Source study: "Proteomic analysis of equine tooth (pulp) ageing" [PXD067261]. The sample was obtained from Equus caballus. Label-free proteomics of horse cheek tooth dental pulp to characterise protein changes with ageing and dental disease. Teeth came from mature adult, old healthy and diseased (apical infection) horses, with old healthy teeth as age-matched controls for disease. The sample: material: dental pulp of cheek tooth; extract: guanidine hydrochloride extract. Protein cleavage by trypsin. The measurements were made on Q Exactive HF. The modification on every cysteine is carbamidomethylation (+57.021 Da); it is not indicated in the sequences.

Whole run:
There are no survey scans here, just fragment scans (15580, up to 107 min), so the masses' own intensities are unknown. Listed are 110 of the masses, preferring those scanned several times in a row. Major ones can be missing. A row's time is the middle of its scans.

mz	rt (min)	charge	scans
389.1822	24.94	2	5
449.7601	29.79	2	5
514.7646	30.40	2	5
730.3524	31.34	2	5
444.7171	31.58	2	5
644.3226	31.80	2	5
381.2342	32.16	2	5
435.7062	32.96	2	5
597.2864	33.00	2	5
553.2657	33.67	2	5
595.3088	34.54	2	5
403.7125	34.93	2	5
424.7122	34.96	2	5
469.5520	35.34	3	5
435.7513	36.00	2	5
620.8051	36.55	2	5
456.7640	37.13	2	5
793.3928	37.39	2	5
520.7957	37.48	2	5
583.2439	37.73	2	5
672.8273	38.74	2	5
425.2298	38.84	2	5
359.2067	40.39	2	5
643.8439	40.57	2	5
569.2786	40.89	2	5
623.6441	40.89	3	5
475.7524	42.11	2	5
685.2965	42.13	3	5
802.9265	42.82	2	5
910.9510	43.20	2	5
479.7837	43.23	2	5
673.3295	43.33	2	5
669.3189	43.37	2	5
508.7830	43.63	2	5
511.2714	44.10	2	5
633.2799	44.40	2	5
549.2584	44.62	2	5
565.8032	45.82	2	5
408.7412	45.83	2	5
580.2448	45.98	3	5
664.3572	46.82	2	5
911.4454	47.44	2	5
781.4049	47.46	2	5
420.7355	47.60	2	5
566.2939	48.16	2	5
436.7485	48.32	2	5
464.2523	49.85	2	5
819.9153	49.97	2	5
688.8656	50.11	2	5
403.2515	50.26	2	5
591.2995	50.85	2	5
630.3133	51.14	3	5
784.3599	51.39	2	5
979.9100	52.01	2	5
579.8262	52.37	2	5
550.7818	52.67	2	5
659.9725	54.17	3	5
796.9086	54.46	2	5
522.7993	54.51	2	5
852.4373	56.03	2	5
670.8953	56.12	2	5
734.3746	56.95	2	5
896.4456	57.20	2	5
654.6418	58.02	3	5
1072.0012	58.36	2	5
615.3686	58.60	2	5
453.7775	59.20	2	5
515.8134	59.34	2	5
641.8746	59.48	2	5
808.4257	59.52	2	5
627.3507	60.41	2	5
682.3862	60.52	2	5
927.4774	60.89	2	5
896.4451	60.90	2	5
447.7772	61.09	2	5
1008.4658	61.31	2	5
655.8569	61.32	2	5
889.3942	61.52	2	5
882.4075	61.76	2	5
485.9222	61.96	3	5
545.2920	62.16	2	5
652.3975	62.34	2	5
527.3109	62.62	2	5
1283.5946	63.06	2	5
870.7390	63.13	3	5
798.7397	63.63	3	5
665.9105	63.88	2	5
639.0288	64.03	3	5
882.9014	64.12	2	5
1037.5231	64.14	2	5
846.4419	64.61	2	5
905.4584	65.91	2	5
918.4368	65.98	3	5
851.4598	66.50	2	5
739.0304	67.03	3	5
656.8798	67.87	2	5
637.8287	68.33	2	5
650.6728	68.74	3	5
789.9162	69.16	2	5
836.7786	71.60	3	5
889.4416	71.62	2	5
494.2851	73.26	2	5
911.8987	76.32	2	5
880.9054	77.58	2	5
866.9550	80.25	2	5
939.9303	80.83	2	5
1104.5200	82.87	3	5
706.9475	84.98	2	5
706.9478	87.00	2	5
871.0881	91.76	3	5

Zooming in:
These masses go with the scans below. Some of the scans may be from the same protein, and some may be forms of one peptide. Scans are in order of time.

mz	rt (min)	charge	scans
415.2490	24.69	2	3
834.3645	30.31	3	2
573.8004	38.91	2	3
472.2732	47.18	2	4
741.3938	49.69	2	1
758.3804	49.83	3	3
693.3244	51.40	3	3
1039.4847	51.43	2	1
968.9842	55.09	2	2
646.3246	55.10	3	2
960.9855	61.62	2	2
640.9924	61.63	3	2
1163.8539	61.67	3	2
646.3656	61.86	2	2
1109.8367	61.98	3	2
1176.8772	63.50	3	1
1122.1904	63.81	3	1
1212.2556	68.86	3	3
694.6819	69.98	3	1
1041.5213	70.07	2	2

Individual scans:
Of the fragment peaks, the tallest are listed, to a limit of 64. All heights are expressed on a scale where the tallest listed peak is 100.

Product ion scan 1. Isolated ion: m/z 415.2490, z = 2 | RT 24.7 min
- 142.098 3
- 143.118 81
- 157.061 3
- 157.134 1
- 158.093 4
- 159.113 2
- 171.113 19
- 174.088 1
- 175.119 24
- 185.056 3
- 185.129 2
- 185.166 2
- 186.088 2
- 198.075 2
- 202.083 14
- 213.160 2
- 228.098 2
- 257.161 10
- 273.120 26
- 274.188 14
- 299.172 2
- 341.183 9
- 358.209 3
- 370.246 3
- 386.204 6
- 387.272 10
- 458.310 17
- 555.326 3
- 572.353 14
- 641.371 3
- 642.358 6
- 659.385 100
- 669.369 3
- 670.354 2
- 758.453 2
Suggested sequence: AVSNAIVR (confident, 99%)
Source protein: Myeloperoxidase (MPO, F7BZ88)
Matched peaks: y6 at 659.385, a2 at 143.118, internal SNA at 273.120, y1 at 175.119, b2 at 171.113, y4 at 458.310, y2 at 274.188, internal SN at 202.083, y5 at 572.353, y3 at 387.272, y2-NH3 at 257.161, y6-NH3 at 642.358, internal SNAI at 386.204, y1-NH3 at 158.093, y5-NH3 at 555.326, y6-H2O at 641.371, y3-NH3 at 370.246, internal NAI at 299.172, internal IV-CO at 185.166, y7 at 758.453, internal IV at 213.160, internal NA at 186.088, internal AI at 185.129, internal AI-CO at 157.134, internal SN-CO at 174.088

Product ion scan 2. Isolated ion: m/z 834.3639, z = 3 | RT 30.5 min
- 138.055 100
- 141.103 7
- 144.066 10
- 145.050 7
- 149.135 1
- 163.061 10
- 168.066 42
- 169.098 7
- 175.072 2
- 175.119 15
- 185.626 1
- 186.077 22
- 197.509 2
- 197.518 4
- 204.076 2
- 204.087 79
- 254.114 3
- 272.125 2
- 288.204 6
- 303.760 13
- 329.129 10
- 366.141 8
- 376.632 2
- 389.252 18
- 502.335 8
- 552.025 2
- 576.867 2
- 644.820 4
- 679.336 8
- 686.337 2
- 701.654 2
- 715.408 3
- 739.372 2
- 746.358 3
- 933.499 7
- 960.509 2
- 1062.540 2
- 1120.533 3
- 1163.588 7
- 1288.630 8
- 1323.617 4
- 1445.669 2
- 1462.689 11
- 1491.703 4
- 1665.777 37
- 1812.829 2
Suggested sequence: SSPACTENNITIR carrying about 1038 Da of N-glycan of unsettled composition (fairly confident, 90%)
Source protein: Myeloperoxidase (MPO, F7BZ88)
Matched peaks: ox HexNAc fragment at 138.055, ox HexNAc at 204.087, ox HexNAc-2H2O at 168.066, Y1 at 1665.777, ox HexNAc-H2O at 186.077, y3 at 389.252, y1 at 175.119, Y0 at 1462.689, ox HexNAc fragment at 144.066, internal PAC at 329.129, ox HexHexNAc at 366.141, y11 at 1288.630, y4 at 502.335, y12-H2O^2 at 679.336, internal PA at 169.098, internal PA-CO at 141.103, y2 at 288.204, y11^2 at 644.820, y9 at 1120.533, b3-H2O at 254.114, y8 at 960.509, b3 at 272.125, b2 at 175.072

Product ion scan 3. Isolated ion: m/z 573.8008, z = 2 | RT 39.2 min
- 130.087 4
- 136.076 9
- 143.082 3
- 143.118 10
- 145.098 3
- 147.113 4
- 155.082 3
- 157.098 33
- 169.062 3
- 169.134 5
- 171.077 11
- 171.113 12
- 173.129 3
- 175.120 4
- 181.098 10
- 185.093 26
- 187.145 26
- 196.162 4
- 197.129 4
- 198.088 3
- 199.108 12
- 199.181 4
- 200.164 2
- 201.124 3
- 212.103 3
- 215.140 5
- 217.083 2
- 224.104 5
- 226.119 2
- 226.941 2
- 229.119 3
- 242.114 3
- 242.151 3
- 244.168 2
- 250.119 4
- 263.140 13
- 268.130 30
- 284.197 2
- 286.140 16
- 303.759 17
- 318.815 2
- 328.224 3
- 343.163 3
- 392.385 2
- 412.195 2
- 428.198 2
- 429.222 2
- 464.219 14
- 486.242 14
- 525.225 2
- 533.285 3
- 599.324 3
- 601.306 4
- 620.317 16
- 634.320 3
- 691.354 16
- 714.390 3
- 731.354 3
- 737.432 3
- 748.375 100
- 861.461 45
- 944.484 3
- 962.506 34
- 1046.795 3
Suggested sequence: SPTLGASNRPF (confident, 99%)
Source protein: Myeloperoxidase (MPO, F7BZ88)
Matched peaks: y7 at 748.375, y8 at 861.461, y9 at 962.506, a2 at 157.098, b3-H2O at 268.130, b2 at 185.093, internal TL-CO at 187.145, y6 at 691.354, y5 at 620.317, b3 at 286.140, y2 at 263.140, internal LG at 171.113, internal PT at 199.108, internal PT-H2O at 181.098, internal LG-CO at 143.118, internal TL at 215.140, internal TL-H2O at 197.129, y7-NH3 at 731.354, y4 at 533.285, internal LGA at 242.151, internal ASNR at 429.222

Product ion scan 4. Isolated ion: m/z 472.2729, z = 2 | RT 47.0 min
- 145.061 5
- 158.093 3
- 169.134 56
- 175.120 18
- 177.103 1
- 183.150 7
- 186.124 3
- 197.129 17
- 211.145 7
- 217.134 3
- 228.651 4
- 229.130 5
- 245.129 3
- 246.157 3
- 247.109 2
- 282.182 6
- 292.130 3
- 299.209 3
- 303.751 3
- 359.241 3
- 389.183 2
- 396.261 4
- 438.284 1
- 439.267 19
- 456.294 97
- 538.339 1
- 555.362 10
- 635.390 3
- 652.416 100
Suggested sequence: SGFPVPLAR (confident, 99%)
Source protein: Myeloperoxidase (MPO, F7BZ88)
Matched peaks: y6 at 652.416, y4 at 456.294, internal PV-CO at 169.134, y4-NH3 at 439.267, y1 at 175.120, internal PV at 197.129, y5 at 555.362, internal PL at 211.145, internal PL-CO at 183.150, internal PLA at 282.182, y2-NH3 at 229.130, b2 at 145.061, y4^2 at 228.651, y2 at 246.157, internal FP at 245.129, y6-NH3 at 635.390, internal FP-CO at 217.134, b3 at 292.130, y3 at 359.241, y1-NH3 at 158.093, b4 at 389.183, y4-H2O at 438.284, y5-NH3 at 538.339

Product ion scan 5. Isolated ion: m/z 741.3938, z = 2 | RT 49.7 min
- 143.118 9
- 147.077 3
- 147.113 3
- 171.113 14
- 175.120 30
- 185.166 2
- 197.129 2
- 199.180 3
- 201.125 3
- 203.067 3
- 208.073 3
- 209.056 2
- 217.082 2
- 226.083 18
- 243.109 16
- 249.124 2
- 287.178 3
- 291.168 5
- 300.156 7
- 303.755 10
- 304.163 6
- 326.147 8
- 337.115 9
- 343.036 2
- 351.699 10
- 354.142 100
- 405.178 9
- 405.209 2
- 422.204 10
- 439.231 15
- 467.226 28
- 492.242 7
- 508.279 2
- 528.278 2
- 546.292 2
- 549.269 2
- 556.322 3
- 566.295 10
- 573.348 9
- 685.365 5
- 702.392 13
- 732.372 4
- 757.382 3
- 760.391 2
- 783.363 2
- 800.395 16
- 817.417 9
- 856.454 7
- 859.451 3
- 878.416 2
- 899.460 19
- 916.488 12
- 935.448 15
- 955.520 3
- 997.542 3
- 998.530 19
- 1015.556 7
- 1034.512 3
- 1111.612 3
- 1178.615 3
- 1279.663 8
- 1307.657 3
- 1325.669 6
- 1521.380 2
Suggested sequence: [-17.0265]-QNQIVVDELRER (confident, 99%)
Source protein: Myeloperoxidase (MPO, F7BZ88)
Matched peaks: b3 at 354.142, y1 at 175.120, b4 at 467.226, y8-NH3 at 998.530, y7-NH3 at 899.460, b2 at 226.083, y6-NH3 at 800.395, internal NQ at 243.109, a4 at 439.231, y5 at 702.392, y7 at 916.488, b5 at 566.295, b3-NH3 at 337.115, y4 at 573.348, y6 at 817.417, a3 at 326.147, a11 at 1279.663, y8 at 1015.556, y2 at 304.163, y5-NH3 at 685.365, y4-NH3 at 556.322, b11 at 1307.657, b2-H2O at 208.073, y9-NH3 at 1111.612, y8-H2O at 997.542, b10 at 1178.615, internal ELRE at 528.278, y8^2 at 508.279, b2-NH3 at 209.056, b5-NH3 at 549.269

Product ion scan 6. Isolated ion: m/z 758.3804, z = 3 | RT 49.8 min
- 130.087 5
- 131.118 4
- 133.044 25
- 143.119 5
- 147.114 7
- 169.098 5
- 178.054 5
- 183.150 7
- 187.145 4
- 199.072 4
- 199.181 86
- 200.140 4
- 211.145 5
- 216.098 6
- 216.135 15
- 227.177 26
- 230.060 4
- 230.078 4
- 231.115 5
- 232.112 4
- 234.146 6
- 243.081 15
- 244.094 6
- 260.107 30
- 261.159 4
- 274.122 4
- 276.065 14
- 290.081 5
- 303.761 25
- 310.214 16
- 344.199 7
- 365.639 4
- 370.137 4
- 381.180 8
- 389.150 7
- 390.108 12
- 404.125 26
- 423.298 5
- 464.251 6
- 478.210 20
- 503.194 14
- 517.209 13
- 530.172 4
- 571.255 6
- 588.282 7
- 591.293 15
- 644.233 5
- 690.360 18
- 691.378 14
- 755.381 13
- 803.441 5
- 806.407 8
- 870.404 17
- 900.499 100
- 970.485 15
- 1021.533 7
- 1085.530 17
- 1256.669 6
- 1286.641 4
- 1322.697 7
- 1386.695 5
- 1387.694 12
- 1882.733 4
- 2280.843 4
Suggested sequence: IICDNTGITTVSKN[+0.9840]NIFM[+15.9949]SK (fairly confident, 85%)
Source protein: Myeloperoxidase (MPO, F7BZ88)
Matched peaks: a2 at 199.181, b2 at 227.177, imm. C(cam) at 133.044, y9 at 1085.530, y7 at 870.404, y2-H2O at 216.135, internal ICDN at 503.194, y6-CH4SO at 691.378, y6 at 755.381, internal CDN at 390.108, y7-CH4SO at 806.407, y3 at 381.180, y9-CH4SO at 1021.533, y1 at 147.114, internal ICD at 389.150, y12-CH4SO at 1322.697, y2 at 234.146, y4-CH4SO at 464.251, y12 at 1386.695, y1-NH3 at 130.087

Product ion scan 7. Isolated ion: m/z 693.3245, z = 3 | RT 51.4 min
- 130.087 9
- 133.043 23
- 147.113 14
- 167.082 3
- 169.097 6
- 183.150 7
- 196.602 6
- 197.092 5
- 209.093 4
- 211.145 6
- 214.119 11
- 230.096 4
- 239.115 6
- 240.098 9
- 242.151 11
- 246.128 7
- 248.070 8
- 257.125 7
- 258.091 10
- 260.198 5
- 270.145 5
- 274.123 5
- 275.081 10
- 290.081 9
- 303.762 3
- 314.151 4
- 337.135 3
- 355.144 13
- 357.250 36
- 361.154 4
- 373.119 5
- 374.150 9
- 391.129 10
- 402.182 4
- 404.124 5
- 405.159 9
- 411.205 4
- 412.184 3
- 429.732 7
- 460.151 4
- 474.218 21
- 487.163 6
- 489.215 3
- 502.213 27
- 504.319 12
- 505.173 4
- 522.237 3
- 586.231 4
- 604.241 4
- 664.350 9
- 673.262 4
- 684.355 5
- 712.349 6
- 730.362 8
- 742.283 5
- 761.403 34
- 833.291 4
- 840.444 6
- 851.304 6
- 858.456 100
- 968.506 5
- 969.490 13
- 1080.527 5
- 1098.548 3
Suggested sequence: VNCETSCLQQPPCFPLK (confident, 99%)
Source protein: Myeloperoxidase (MPO, F7BZ88)
Matched peaks: y7 at 858.456, y3 at 357.250, y6 at 761.403, internal PPCF at 502.213, imm. C(cam) at 133.043, y1 at 147.113, y8-NH3 at 969.490, internal PPC at 355.144, y4 at 504.319, b2 at 214.119, internal LQ at 242.151, internal PC at 258.091, internal NC at 275.081, internal CET at 391.129, internal PCF at 405.159, y1-NH3 at 130.087, internal CE at 290.081, y5 at 664.350, b3 at 374.150, internal SC at 248.070, internal QQ at 257.125, internal PL-CO at 183.150, internal CL-CO at 246.128, y7^2 at 429.732, internal PPCFPL at 712.349, b7 at 851.304, internal PL at 211.145, internal CET-H2O at 373.119, internal NCE at 404.124, y2 at 260.198, b2-NH3 at 197.092, internal CL at 274.123, internal CLQ at 402.182, internal NCET at 505.173, b7-H2O at 833.291, b6-H2O at 673.262, b5-H2O at 586.231, internal SCL at 361.154, b5 at 604.241, internal PC-CO at 230.096, internal SCLQ at 489.215

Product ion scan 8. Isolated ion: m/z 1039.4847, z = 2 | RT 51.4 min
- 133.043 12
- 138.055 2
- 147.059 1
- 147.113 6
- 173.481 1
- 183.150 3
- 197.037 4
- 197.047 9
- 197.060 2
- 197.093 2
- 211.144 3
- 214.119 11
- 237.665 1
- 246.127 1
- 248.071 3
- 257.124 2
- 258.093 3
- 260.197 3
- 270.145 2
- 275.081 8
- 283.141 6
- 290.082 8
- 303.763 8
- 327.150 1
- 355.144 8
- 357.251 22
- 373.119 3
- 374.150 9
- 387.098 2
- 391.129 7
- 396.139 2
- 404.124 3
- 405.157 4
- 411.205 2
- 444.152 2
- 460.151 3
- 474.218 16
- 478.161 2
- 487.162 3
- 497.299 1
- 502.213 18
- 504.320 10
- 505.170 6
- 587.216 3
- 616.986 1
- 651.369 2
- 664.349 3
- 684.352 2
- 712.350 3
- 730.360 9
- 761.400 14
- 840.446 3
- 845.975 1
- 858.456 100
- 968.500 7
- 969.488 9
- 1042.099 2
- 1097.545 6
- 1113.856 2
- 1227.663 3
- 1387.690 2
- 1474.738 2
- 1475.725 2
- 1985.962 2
The same neutral mass as scan 7, in a different charge state and at about the same time. The peaks in common include scan 7's b3, y1, y2, y3, y4, y5, y6 and y7.
Suggested sequence: VNCETSCLQQPPCFPLK (confident, 99%)
Source protein: Myeloperoxidase (MPO, F7BZ88)
Matched peaks: y7 at 858.456, y3 at 357.251, internal PPCF at 502.213, y6 at 761.400, imm. C(cam) at 133.043, b2 at 214.119, y4 at 504.320, b3 at 374.150, y8-NH3 at 969.488, internal NC at 275.081, internal PPC at 355.144, internal CE at 290.082, internal CET at 391.129, y1 at 147.113, y9-NH3 at 1097.545, internal NCET at 505.170, internal PCF at 405.157, internal CET-H2O at 373.119, internal PL-CO at 183.150, internal NCE at 404.124, y5 at 664.349, internal PPCFPL at 712.350, internal PC at 258.093, y2 at 260.197, internal SC at 248.071, b5-NH3 at 587.216, y10 at 1227.663, internal PL at 211.144, internal QQ at 257.124, b2-NH3 at 197.093, y11 at 1387.690, internal CETS at 478.161

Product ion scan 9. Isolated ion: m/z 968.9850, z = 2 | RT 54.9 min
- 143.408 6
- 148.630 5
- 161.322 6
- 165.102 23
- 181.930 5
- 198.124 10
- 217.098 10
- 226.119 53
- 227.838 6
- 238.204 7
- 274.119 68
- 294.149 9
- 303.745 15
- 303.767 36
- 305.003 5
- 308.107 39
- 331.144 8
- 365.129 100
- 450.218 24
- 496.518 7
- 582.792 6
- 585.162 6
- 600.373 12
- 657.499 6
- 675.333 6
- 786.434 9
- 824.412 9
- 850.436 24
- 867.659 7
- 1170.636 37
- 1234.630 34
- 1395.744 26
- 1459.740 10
Suggested sequence: FCGLPQPSTVGELGTVM[+15.9949]K (fairly confident, 90%)
Source protein: Myeloperoxidase (MPO, F7BZ88)
Matched peaks: b3 at 365.129, b2 at 308.107, y12-CH4SO at 1170.636, y12 at 1234.630, y14-CH4SO at 1395.744, y8 at 850.436, y6-CH4SO at 600.373, y14 at 1459.740, y2 at 294.149, y8-CH4SO at 786.434, internal CGL at 331.144

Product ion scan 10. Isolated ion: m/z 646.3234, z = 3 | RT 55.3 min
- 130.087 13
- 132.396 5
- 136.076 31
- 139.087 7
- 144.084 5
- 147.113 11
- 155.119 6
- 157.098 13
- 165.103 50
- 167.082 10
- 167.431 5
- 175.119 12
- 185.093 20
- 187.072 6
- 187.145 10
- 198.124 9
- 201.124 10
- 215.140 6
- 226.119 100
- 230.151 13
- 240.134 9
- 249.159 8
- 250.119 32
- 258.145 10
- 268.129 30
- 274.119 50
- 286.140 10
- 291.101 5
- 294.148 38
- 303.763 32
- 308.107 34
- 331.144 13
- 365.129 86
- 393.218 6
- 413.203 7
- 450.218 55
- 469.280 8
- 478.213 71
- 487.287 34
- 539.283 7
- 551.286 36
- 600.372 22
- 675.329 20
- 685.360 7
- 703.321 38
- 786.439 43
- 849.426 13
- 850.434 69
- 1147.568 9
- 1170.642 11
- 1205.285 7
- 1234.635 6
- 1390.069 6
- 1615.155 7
Same neutral mass as scan 9, in a different charge state and at about the same time. The peaks in common include that scan's b2, b3, y2, y8 and y12.
Suggested sequence: FCGLPQPSTVGELGTVM[+15.9949]K (confident, 99%)
Source protein: Myeloperoxidase (MPO, F7BZ88)
Matched peaks: b3 at 365.129, b4 at 478.213, y8 at 850.434, a4 at 450.218, y8-CH4SO at 786.439, y2 at 294.148, b6 at 703.321, y5 at 551.286, b2 at 308.107, y5-CH4SO at 487.287, internal PST-H2O at 268.129, y6-CH4SO at 600.372, a6 at 675.329, internal CGL at 331.144, y2-CH4SO at 230.151, y1-NH3 at 130.087, y12-CH4SO at 1170.642, y1 at 147.113, internal TVG at 258.145, internal PST at 286.140, internal TVG-H2O at 240.134, y12 at 1234.635, y3 at 393.218

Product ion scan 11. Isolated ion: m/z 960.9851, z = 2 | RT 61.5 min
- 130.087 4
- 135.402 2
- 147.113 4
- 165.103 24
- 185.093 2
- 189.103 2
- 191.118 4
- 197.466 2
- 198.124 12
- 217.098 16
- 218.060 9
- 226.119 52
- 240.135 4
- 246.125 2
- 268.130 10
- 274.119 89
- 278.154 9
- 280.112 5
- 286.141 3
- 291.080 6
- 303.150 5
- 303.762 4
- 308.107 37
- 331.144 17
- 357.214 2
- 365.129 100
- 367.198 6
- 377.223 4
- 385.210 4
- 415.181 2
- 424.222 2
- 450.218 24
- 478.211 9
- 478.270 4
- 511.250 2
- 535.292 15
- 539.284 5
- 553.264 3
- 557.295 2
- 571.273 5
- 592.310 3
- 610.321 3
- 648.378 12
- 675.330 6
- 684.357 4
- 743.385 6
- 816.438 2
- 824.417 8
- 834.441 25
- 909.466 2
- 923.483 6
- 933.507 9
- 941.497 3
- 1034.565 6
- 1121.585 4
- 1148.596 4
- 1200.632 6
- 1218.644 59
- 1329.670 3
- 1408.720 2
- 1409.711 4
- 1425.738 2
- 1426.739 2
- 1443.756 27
Relative to scan 10, this peptide measures about 15.99 Da lighter. The peaks in common include scan 10's b2, b3, b4 and y1. Shifted by that mass: that scan's y2 to 278.154, y3 to 377.223, y5 to 535.292, y8 to 834.441, y12 to 1218.644.
Suggested sequence: FCGLPQPSTVGELGTVMK (confident, 99%)
Source protein: Myeloperoxidase (MPO, F7BZ88)
Matched peaks: b3 at 365.129, y12 at 1218.644, internal PQ at 226.119, b2 at 308.107, y14 at 1443.756, y8 at 834.441, a4 at 450.218, internal CGL at 331.144, y5 at 535.292, internal PQ-CO at 198.124, y6 at 648.378, internal PST-H2O at 268.130, internal CG at 218.060, y2 at 278.154, y9 at 933.507, b4 at 478.211, y12-H2O at 1200.632, y10 at 1034.565, a2 at 280.112, internal PSTVGE at 571.273, y11 at 1121.585, y1 at 147.113, y4 at 478.270, y3 at 377.223, internal PSTV at 385.210, y1-NH3 at 130.087, y13-NH3 at 1329.670, internal PST at 286.141, internal PQPSTV at 610.321, y14-NH3 at 1426.739, y14-H2O at 1425.738, internal PS at 185.093, internal PQPST at 511.250, y8-H2O at 816.438

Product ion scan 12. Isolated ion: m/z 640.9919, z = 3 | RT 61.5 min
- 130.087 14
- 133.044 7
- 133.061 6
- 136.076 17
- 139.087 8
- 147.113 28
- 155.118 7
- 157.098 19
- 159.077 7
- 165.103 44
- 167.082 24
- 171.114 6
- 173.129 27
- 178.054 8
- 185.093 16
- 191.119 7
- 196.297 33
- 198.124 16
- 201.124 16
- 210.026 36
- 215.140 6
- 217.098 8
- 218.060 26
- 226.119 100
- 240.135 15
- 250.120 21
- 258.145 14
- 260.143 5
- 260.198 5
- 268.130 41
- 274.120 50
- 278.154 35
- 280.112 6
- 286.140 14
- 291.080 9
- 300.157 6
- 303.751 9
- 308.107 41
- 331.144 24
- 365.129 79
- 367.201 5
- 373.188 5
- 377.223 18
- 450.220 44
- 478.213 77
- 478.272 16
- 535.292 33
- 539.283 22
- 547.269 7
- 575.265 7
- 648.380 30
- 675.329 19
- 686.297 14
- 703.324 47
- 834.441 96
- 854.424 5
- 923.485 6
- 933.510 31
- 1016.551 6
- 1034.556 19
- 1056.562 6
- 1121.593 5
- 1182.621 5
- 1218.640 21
Same neutral mass as scan 11, in a different charge state and at about the same time. Recurring here: that scan's y4, y5, y6, y8, y9, y10, y11 and y12.
Suggested sequence: FCGLPQPSTVGELGTVMK (confident, 99%)
Source protein: Myeloperoxidase (MPO, F7BZ88)
Matched peaks: internal PQ at 226.119, y8 at 834.441, b3 at 365.129, b4 at 478.213, b6 at 703.324, a4 at 450.220, b2 at 308.107, internal PST-H2O at 268.130, y2 at 278.154, y5 at 535.292, y9 at 933.510, y6 at 648.380, y1 at 147.113, internal TV-CO at 173.129, internal CG at 218.060, internal PS-H2O at 167.082, internal CGL at 331.144, y12 at 1218.640, a6 at 675.329, y10 at 1034.556, internal VG at 157.098, y3 at 377.223, internal PQ-CO at 198.124, internal PS at 185.093, internal TV at 201.124, y4 at 478.272, internal TVG-H2O at 240.135, y1-NH3 at 130.087, internal PST at 286.140, b6-NH3 at 686.297, internal TVG at 258.145, a5 at 547.269, imm. C(cam) at 133.044, internal GT at 159.077, b5 at 575.265, internal GEL at 300.157, a2 at 280.112, y10-H2O at 1016.551, internal GL at 171.114, y2-H2O at 260.143, y11 at 1121.593

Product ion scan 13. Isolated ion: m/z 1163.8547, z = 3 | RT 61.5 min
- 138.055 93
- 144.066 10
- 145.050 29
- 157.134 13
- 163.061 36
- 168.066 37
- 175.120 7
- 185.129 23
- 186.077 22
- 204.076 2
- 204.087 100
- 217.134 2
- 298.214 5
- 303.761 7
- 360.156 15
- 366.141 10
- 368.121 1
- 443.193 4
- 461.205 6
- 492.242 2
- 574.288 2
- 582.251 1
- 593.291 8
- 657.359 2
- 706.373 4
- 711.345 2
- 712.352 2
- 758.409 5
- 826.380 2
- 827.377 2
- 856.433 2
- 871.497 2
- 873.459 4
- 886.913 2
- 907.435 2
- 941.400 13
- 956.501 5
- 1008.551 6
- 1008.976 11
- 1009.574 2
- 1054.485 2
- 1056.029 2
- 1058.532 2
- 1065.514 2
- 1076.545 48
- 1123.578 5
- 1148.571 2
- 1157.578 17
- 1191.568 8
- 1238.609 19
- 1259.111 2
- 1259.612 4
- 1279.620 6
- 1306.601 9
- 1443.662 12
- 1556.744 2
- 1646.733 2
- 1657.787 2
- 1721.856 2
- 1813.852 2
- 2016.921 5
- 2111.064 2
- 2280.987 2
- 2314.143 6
Suggested sequence: ALLPFDTLHDDPCLLTN[+1378.4757]R (fairly confident, 90%)
Source protein: Myeloperoxidase (MPO, F7BZ88)
Matched peaks: ox HexNAc at 204.087, ox HexNAc fragment at 138.055, ox HexNAc-2H2O at 168.066, b2 at 185.129, ox HexNAc-H2O at 186.077, b11 at 1238.609, Y1^2 at 1157.578, internal PFD at 360.156, a2 at 157.134, ox HexHexNAc at 366.141, ox HexNAc fragment at 144.066, y1 at 175.120, b9 at 1008.551, internal PFDT at 461.205, Y1 at 2314.143, b10 at 1123.578, b7 at 758.409, b3 at 298.214, Y2^2+i at 1259.612, y7 at 873.459, b8 at 871.497, Y2^2 at 1259.111, internal PFDTL at 574.288, internal PFDTLH at 711.345, y15^2 at 907.435, b15 at 1721.856, y7-NH3 at 856.433, Y0^2 at 1056.029, b6 at 657.359, Y0 at 2111.064, y15 at 1813.852, internal HDD at 368.121

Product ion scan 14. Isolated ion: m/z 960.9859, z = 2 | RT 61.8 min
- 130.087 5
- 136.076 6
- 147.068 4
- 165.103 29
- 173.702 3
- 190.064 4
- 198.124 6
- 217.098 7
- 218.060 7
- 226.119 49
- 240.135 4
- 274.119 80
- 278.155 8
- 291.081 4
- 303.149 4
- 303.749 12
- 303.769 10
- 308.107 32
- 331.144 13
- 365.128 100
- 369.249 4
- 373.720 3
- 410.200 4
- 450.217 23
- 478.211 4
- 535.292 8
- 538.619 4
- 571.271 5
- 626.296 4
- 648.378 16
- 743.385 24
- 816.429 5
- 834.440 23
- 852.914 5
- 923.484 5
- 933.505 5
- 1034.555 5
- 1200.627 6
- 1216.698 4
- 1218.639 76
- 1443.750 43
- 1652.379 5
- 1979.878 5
Same precursor as scan 11 and at about the same time. Recurring here: scan 11's y2, y5, y6, y8, y9, y10, y12 and y14.
Suggested sequence: FCGLPQPSTVGELGTVMK (confident, 99%)
Source protein: Myeloperoxidase (MPO, F7BZ88)
Matched peaks: b3 at 365.128, y12 at 1218.639, internal PQ at 226.119, y14 at 1443.750, b2 at 308.107, y8 at 834.440, a4 at 450.217, y6 at 648.378, internal CGL at 331.144, y2 at 278.155, y5 at 535.292, internal CG at 218.060, y12-H2O at 1200.627, internal PQ-CO at 198.124, y9 at 933.505, y10 at 1034.555, y1-NH3 at 130.087, internal PSTVGE at 571.271, y8-H2O at 816.429, b4 at 478.211, internal CG-CO at 190.064

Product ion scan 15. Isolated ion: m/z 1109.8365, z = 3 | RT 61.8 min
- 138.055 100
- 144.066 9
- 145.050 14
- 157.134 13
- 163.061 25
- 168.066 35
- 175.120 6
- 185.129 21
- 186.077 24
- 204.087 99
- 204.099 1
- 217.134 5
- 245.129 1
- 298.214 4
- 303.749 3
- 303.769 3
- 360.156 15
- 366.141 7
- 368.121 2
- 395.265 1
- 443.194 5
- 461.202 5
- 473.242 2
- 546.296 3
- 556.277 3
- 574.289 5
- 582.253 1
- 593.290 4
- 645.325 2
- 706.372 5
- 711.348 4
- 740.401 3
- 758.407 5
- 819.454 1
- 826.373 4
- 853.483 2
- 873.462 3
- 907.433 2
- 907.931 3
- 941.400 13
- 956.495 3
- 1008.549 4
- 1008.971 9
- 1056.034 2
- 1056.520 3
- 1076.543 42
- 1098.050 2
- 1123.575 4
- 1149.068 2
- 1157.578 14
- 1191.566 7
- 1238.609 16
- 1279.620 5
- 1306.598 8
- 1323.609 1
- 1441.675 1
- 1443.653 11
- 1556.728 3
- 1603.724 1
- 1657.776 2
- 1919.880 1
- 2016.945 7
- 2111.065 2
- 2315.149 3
Suggested sequence: ALLPFDTLHDDPCLLTN[+1216.4229]R (fairly confident, 90%)
Source protein: Myeloperoxidase (MPO, F7BZ88)
Matched peaks: ox HexNAc fragment at 138.055, ox HexNAc at 204.087, ox HexNAc-2H2O at 168.066, ox HexNAc-H2O at 186.077, b2 at 185.129, b11 at 1238.609, internal PFD at 360.156, Y1^2 at 1157.578, a2 at 157.134, ox HexNAc fragment at 144.066, ox HexHexNAc at 366.141, y1 at 175.120, internal PFDT at 461.202, b7 at 758.407, internal PFDTL at 574.289, internal PF-CO at 217.134, b9 at 1008.549, b3 at 298.214, b10 at 1123.575, internal PFDTLH at 711.348, y7 at 873.462, y15^2+i at 907.931, b7-H2O at 740.401, y15^2 at 907.433, internal LPFD at 473.242, Y0^2 at 1056.034, b8-H2O at 853.483, internal HDD at 368.121, Y0 at 2111.065, internal PF at 245.129, b4 at 395.265

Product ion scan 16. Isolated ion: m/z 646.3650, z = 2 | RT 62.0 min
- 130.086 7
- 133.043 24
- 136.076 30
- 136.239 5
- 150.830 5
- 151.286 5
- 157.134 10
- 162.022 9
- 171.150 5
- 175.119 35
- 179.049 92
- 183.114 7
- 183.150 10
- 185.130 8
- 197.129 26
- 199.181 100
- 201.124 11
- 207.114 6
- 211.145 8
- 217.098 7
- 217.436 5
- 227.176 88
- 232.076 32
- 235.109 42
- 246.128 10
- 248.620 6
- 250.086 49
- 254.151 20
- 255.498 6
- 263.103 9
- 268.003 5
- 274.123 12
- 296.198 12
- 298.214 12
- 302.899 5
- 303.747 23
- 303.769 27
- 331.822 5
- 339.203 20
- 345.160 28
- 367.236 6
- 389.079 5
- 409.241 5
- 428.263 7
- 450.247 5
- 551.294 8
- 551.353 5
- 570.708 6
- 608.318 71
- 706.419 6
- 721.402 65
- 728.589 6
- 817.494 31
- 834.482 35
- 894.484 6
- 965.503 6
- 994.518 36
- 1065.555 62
Suggested sequence: LLACLIGTQFR (confident, 99%)
Source protein: Myeloperoxidase (MPO, F7BZ88)
Matched peaks: a2 at 199.181, b2 at 227.176, y5 at 608.318, y6 at 721.402, y9 at 1065.555, y8 at 994.518, y1 at 175.119, y7 at 834.482, internal AC at 232.076, internal LAC at 345.160, imm. C(cam) at 133.043, internal CL at 274.123, b3 at 298.214, internal LA-CO at 157.134, internal CL-CO at 246.128, y4 at 551.294, internal LA at 185.130, y3 at 450.247

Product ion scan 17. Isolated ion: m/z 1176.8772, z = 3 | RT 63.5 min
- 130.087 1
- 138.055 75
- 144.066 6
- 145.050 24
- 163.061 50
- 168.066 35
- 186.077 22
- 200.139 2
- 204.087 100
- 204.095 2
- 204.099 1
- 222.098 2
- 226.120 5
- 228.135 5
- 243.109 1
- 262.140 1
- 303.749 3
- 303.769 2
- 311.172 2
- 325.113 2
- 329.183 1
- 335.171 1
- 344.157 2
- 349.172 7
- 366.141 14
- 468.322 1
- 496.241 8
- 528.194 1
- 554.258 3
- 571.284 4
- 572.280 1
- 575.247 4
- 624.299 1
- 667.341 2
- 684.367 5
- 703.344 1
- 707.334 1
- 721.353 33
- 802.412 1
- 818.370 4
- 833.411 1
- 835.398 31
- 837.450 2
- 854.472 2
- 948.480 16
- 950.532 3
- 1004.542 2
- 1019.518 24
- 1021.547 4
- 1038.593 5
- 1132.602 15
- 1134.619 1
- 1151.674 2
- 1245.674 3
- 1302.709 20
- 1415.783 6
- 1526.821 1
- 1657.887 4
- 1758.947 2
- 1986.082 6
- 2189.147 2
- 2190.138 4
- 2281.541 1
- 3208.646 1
Suggested sequence: N[+1540.5285]LTNQLGLLAINPQFSDK isolated at M+2 (fairly confident, 90%)
Source protein: Myeloperoxidase (MPO, F7BZ88)
Matched peaks: ox HexNAc at 204.087, ox HexNAc fragment at 138.055, ox HexNAc-2H2O at 168.066, y6 at 721.353, y7 at 835.398, y9 at 1019.518, ox HexNAc-H2O at 186.077, y12 at 1302.709, y8 at 948.480, y10 at 1132.602, ox HexHexNAc at 366.141, y4 at 496.241, y3 at 349.172, Y0 at 1986.082, ox HexNAc fragment at 144.066, y13 at 1415.783, b2 at 228.135, b10 at 1038.593, internal PQ at 226.120, b6 at 684.367, Y1+i at 2190.138, b5 at 571.284, y15 at 1657.887, internal PQFSD at 575.247, y7-NH3 at 818.370, b9-NH3 at 950.532, b5-NH3 at 554.258, y11 at 1245.674, internal TNQ at 344.157, b6-NH3 at 667.341, a2 at 200.139, Y1 at 2189.147, y16 at 1758.947, b11 at 1151.674, b8 at 854.472, b8-NH3 at 837.450, b3-H2O at 311.172, y6-H2O at 703.344, internal NQ at 243.109, y2 at 262.140, b3 at 329.183, y5 at 624.299, y14-NH3 at 1526.821, ox Hex2HexNAc at 528.194, y1-NH3 at 130.087

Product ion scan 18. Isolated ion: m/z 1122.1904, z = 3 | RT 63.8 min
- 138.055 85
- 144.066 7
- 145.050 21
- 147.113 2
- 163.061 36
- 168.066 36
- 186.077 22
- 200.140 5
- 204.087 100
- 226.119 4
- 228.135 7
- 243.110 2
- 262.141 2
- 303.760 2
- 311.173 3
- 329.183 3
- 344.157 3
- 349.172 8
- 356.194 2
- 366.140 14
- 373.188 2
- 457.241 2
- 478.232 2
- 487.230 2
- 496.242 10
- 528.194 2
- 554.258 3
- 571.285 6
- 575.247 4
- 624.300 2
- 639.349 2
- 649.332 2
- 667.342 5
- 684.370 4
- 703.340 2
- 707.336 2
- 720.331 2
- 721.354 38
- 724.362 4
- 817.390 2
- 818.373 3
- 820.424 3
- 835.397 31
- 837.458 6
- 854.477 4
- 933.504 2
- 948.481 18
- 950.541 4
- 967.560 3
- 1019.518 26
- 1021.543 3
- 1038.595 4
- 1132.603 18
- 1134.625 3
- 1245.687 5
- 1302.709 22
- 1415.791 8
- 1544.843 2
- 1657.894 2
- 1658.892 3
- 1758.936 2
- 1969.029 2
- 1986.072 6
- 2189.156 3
Suggested sequence: N[+1378.4757]LTNQLGLLAINPQFSDK (fairly confident, 90%)
Source protein: Myeloperoxidase (MPO, F7BZ88)
Matched peaks: ox HexNAc at 204.087, ox HexNAc fragment at 138.055, y6 at 721.354, ox HexNAc-2H2O at 168.066, y7 at 835.397, y9 at 1019.518, y12 at 1302.709, ox HexNAc-H2O at 186.077, y8 at 948.481, y10 at 1132.603, ox HexHexNAc at 366.140, y4 at 496.242, y13 at 1415.791, y3 at 349.172, b2 at 228.135, ox HexNAc fragment at 144.066, b5 at 571.285, Y0 at 1986.072, y11 at 1245.687, a2 at 200.140, b6-NH3 at 667.342, internal PQFSD at 575.247, b9-NH3 at 950.541, b8 at 854.477, b7-NH3 at 724.362, b6 at 684.370, b10 at 1038.595, internal PQ at 226.119, y7-NH3 at 818.373, b5-NH3 at 554.258, y15+i at 1658.892, b9 at 967.560, b3 at 329.183, Y1 at 2189.156, internal TNQ at 344.157, b3-H2O at 311.173, y2 at 262.141, y16 at 1758.936, y7-H2O at 817.390, y15 at 1657.894, y1 at 147.113, internal NQ at 243.110, y5 at 624.300, ox Hex2HexNAc at 528.194, y6-H2O at 703.340, internal NPQF at 487.230, internal PQF at 373.188, internal NQL at 356.194, internal LTNQ at 457.241, y4-H2O at 478.232

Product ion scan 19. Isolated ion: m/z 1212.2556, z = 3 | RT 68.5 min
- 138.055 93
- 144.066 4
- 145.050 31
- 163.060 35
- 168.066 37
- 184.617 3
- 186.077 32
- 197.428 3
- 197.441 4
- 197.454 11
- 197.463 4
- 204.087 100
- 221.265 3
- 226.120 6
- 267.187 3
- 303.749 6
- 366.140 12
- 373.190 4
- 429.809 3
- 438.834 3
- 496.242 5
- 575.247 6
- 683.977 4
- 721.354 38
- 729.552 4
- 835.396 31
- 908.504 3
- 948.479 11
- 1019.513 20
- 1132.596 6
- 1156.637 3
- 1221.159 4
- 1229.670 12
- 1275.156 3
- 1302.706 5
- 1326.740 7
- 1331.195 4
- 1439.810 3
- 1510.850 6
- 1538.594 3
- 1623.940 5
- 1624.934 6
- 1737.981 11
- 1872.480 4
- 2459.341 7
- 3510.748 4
Suggested sequence: LRNLTNQLGLLAINPQFSDK plus an N-glycan near 1378 Da; its composition is open, taking the precursor as the M+1 isotope peak (fairly confident, 90%)
Source protein: Myeloperoxidase (MPO, F7BZ88)
Matched peaks: ox HexNAc at 204.087, ox HexNAc fragment at 138.055, y6 at 721.354, ox HexNAc-2H2O at 168.066, ox HexNAc-H2O at 186.077, y7 at 835.396, y9 at 1019.513, Y1^2 at 1229.670, ox HexHexNAc at 366.140, y8 at 948.479, y10 at 1132.596, internal PQ at 226.120, internal PQFSD at 575.247, y12 at 1302.706, y4 at 496.242, ox HexNAc fragment at 144.066, internal PQF at 373.190, Y2^2 at 1331.195

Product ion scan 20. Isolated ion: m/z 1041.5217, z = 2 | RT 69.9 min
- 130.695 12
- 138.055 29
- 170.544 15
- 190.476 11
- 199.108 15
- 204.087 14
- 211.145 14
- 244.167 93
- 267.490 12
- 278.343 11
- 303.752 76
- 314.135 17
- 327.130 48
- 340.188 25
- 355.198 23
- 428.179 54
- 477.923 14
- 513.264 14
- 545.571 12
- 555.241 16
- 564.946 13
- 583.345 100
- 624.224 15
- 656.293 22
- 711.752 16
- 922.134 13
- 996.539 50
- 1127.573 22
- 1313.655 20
Suggested sequence: TPDNIDIWMGGVAEPLEPK (confident, 99%)
Source protein: Myeloperoxidase (MPO, F7BZ88)
Matched peaks: y5 at 583.345, y2 at 244.167, b4 at 428.179, y10 at 996.539, internal PDN at 327.130, internal EPL at 340.188, y3-H2O at 355.198, b6 at 656.293, y11 at 1127.573, y12 at 1313.655, b3 at 314.135, internal PDNID at 555.241, b2 at 199.108, internal PL at 211.145

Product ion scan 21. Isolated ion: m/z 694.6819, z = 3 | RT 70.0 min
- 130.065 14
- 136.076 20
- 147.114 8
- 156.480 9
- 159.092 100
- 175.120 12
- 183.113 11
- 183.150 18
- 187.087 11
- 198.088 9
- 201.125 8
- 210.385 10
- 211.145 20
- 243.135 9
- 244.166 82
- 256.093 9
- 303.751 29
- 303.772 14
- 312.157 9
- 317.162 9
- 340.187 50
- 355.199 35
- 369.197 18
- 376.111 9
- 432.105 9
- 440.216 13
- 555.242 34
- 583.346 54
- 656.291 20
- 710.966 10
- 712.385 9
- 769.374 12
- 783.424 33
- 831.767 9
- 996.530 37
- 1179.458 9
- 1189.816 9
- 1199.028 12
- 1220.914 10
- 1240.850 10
The same neutral mass as scan 20, at another charge and at about the same time. Shared peaks include scan 20's b6, y2, y5 and y10.
Suggested sequence: TPDNIDIWMGGVAEPLEPK (fairly confident, 90%)
Source protein: Myeloperoxidase (MPO, F7BZ88)
Matched peaks: imm. W at 159.092, y2 at 244.166, y5 at 583.346, internal EPL at 340.187, y10 at 996.530, y3-H2O at 355.199, internal PDNID at 555.242, y7 at 783.424, internal PL at 211.145, b6 at 656.291, internal PL-CO at 183.150, internal PDNI at 440.216, b7 at 769.374, y6 at 712.385, internal LE at 243.135, y1 at 147.114

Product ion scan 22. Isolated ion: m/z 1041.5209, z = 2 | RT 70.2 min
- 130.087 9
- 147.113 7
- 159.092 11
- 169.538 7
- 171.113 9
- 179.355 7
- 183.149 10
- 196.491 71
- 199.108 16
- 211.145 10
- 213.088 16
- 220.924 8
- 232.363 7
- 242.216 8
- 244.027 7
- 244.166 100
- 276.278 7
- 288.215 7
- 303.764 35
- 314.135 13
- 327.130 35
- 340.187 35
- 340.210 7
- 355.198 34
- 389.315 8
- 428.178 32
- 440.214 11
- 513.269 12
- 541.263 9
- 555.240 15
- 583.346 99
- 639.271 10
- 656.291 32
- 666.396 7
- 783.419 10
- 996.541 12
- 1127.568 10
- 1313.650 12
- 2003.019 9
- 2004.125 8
Same precursor as scan 20 and at about the same time. Recurring here: scan 20's b2, b3, b4, b6, y2, y5, y10 and y12.
Suggested sequence: TPDNIDIWMGGVAEPLEPK (confident, 99%)
Source protein: Myeloperoxidase (MPO, F7BZ88)
Matched peaks: y2 at 244.166, y5 at 583.346, internal EPL at 340.187, internal PDN at 327.130, y3-H2O at 355.198, b6 at 656.291, b4 at 428.178, internal PD at 213.088, b2 at 199.108, internal PDNID at 555.240, b3 at 314.135, a5 at 513.269, y12 at 1313.650, y10 at 996.541, internal PDNI at 440.214, imm. W at 159.092, internal PL-CO at 183.149, y7 at 783.419, internal PL at 211.145, b5 at 541.263, y1-NH3 at 130.087, a2 at 171.113, y1 at 147.113

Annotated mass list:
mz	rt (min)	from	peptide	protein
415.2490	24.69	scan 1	AVSNAIVR	MPO
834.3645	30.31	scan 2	SSPACTENNITIR with an N-glycan of about 1038 Da, composition not settled	MPO
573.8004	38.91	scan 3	SPTLGASNRPF	MPO
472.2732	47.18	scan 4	SGFPVPLAR	MPO
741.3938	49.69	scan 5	[-17.0265]-QNQIVVDELRER	MPO
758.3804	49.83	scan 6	IICDNTGITTVSKN[+0.9840]NIFM[+15.9949]SK	MPO
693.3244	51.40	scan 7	VNCETSCLQQPPCFPLK	MPO
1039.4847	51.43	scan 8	VNCETSCLQQPPCFPLK	MPO
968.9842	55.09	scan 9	FCGLPQPSTVGELGTVM[+15.9949]K	MPO
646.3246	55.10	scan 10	FCGLPQPSTVGELGTVM[+15.9949]K	MPO
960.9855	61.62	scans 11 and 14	FCGLPQPSTVGELGTVMK	MPO
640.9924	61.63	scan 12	FCGLPQPSTVGELGTVMK	MPO
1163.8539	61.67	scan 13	ALLPFDTLHDDPCLLTN[+1378.4757]R	MPO
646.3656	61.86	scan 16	LLACLIGTQFR	MPO
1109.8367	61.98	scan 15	ALLPFDTLHDDPCLLTN[+1216.4229]R	MPO
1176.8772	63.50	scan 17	N[+1540.5285]LTNQLGLLAINPQFSDK isolated at M+2	MPO
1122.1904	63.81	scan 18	N[+1378.4757]LTNQLGLLAINPQFSDK	MPO
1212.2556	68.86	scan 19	LRNLTNQLGLLAINPQFSDK, glycosylated (about 1378 Da of glycan, composition uncertain), taking the precursor as the M+1 isotope peak	MPO
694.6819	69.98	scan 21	TPDNIDIWMGGVAEPLEPK	MPO
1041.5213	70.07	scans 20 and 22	TPDNIDIWMGGVAEPLEPK	MPO

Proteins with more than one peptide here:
- Scans 1, 2, 3, 4, 5, 6, 7, 8, 9, 10, 11, 12, 13, 14, 15, 16, 17, 18, 19, 20, 21 and 22: 13 peptides of Myeloperoxidase (MPO, F7BZ88). These scans cover residues 159-169, 194-210, 253-269, 289-301, 327-346, 349-366, 534-545, 579-596, 610-628, 634-644 and 676-695 of its 724 residues.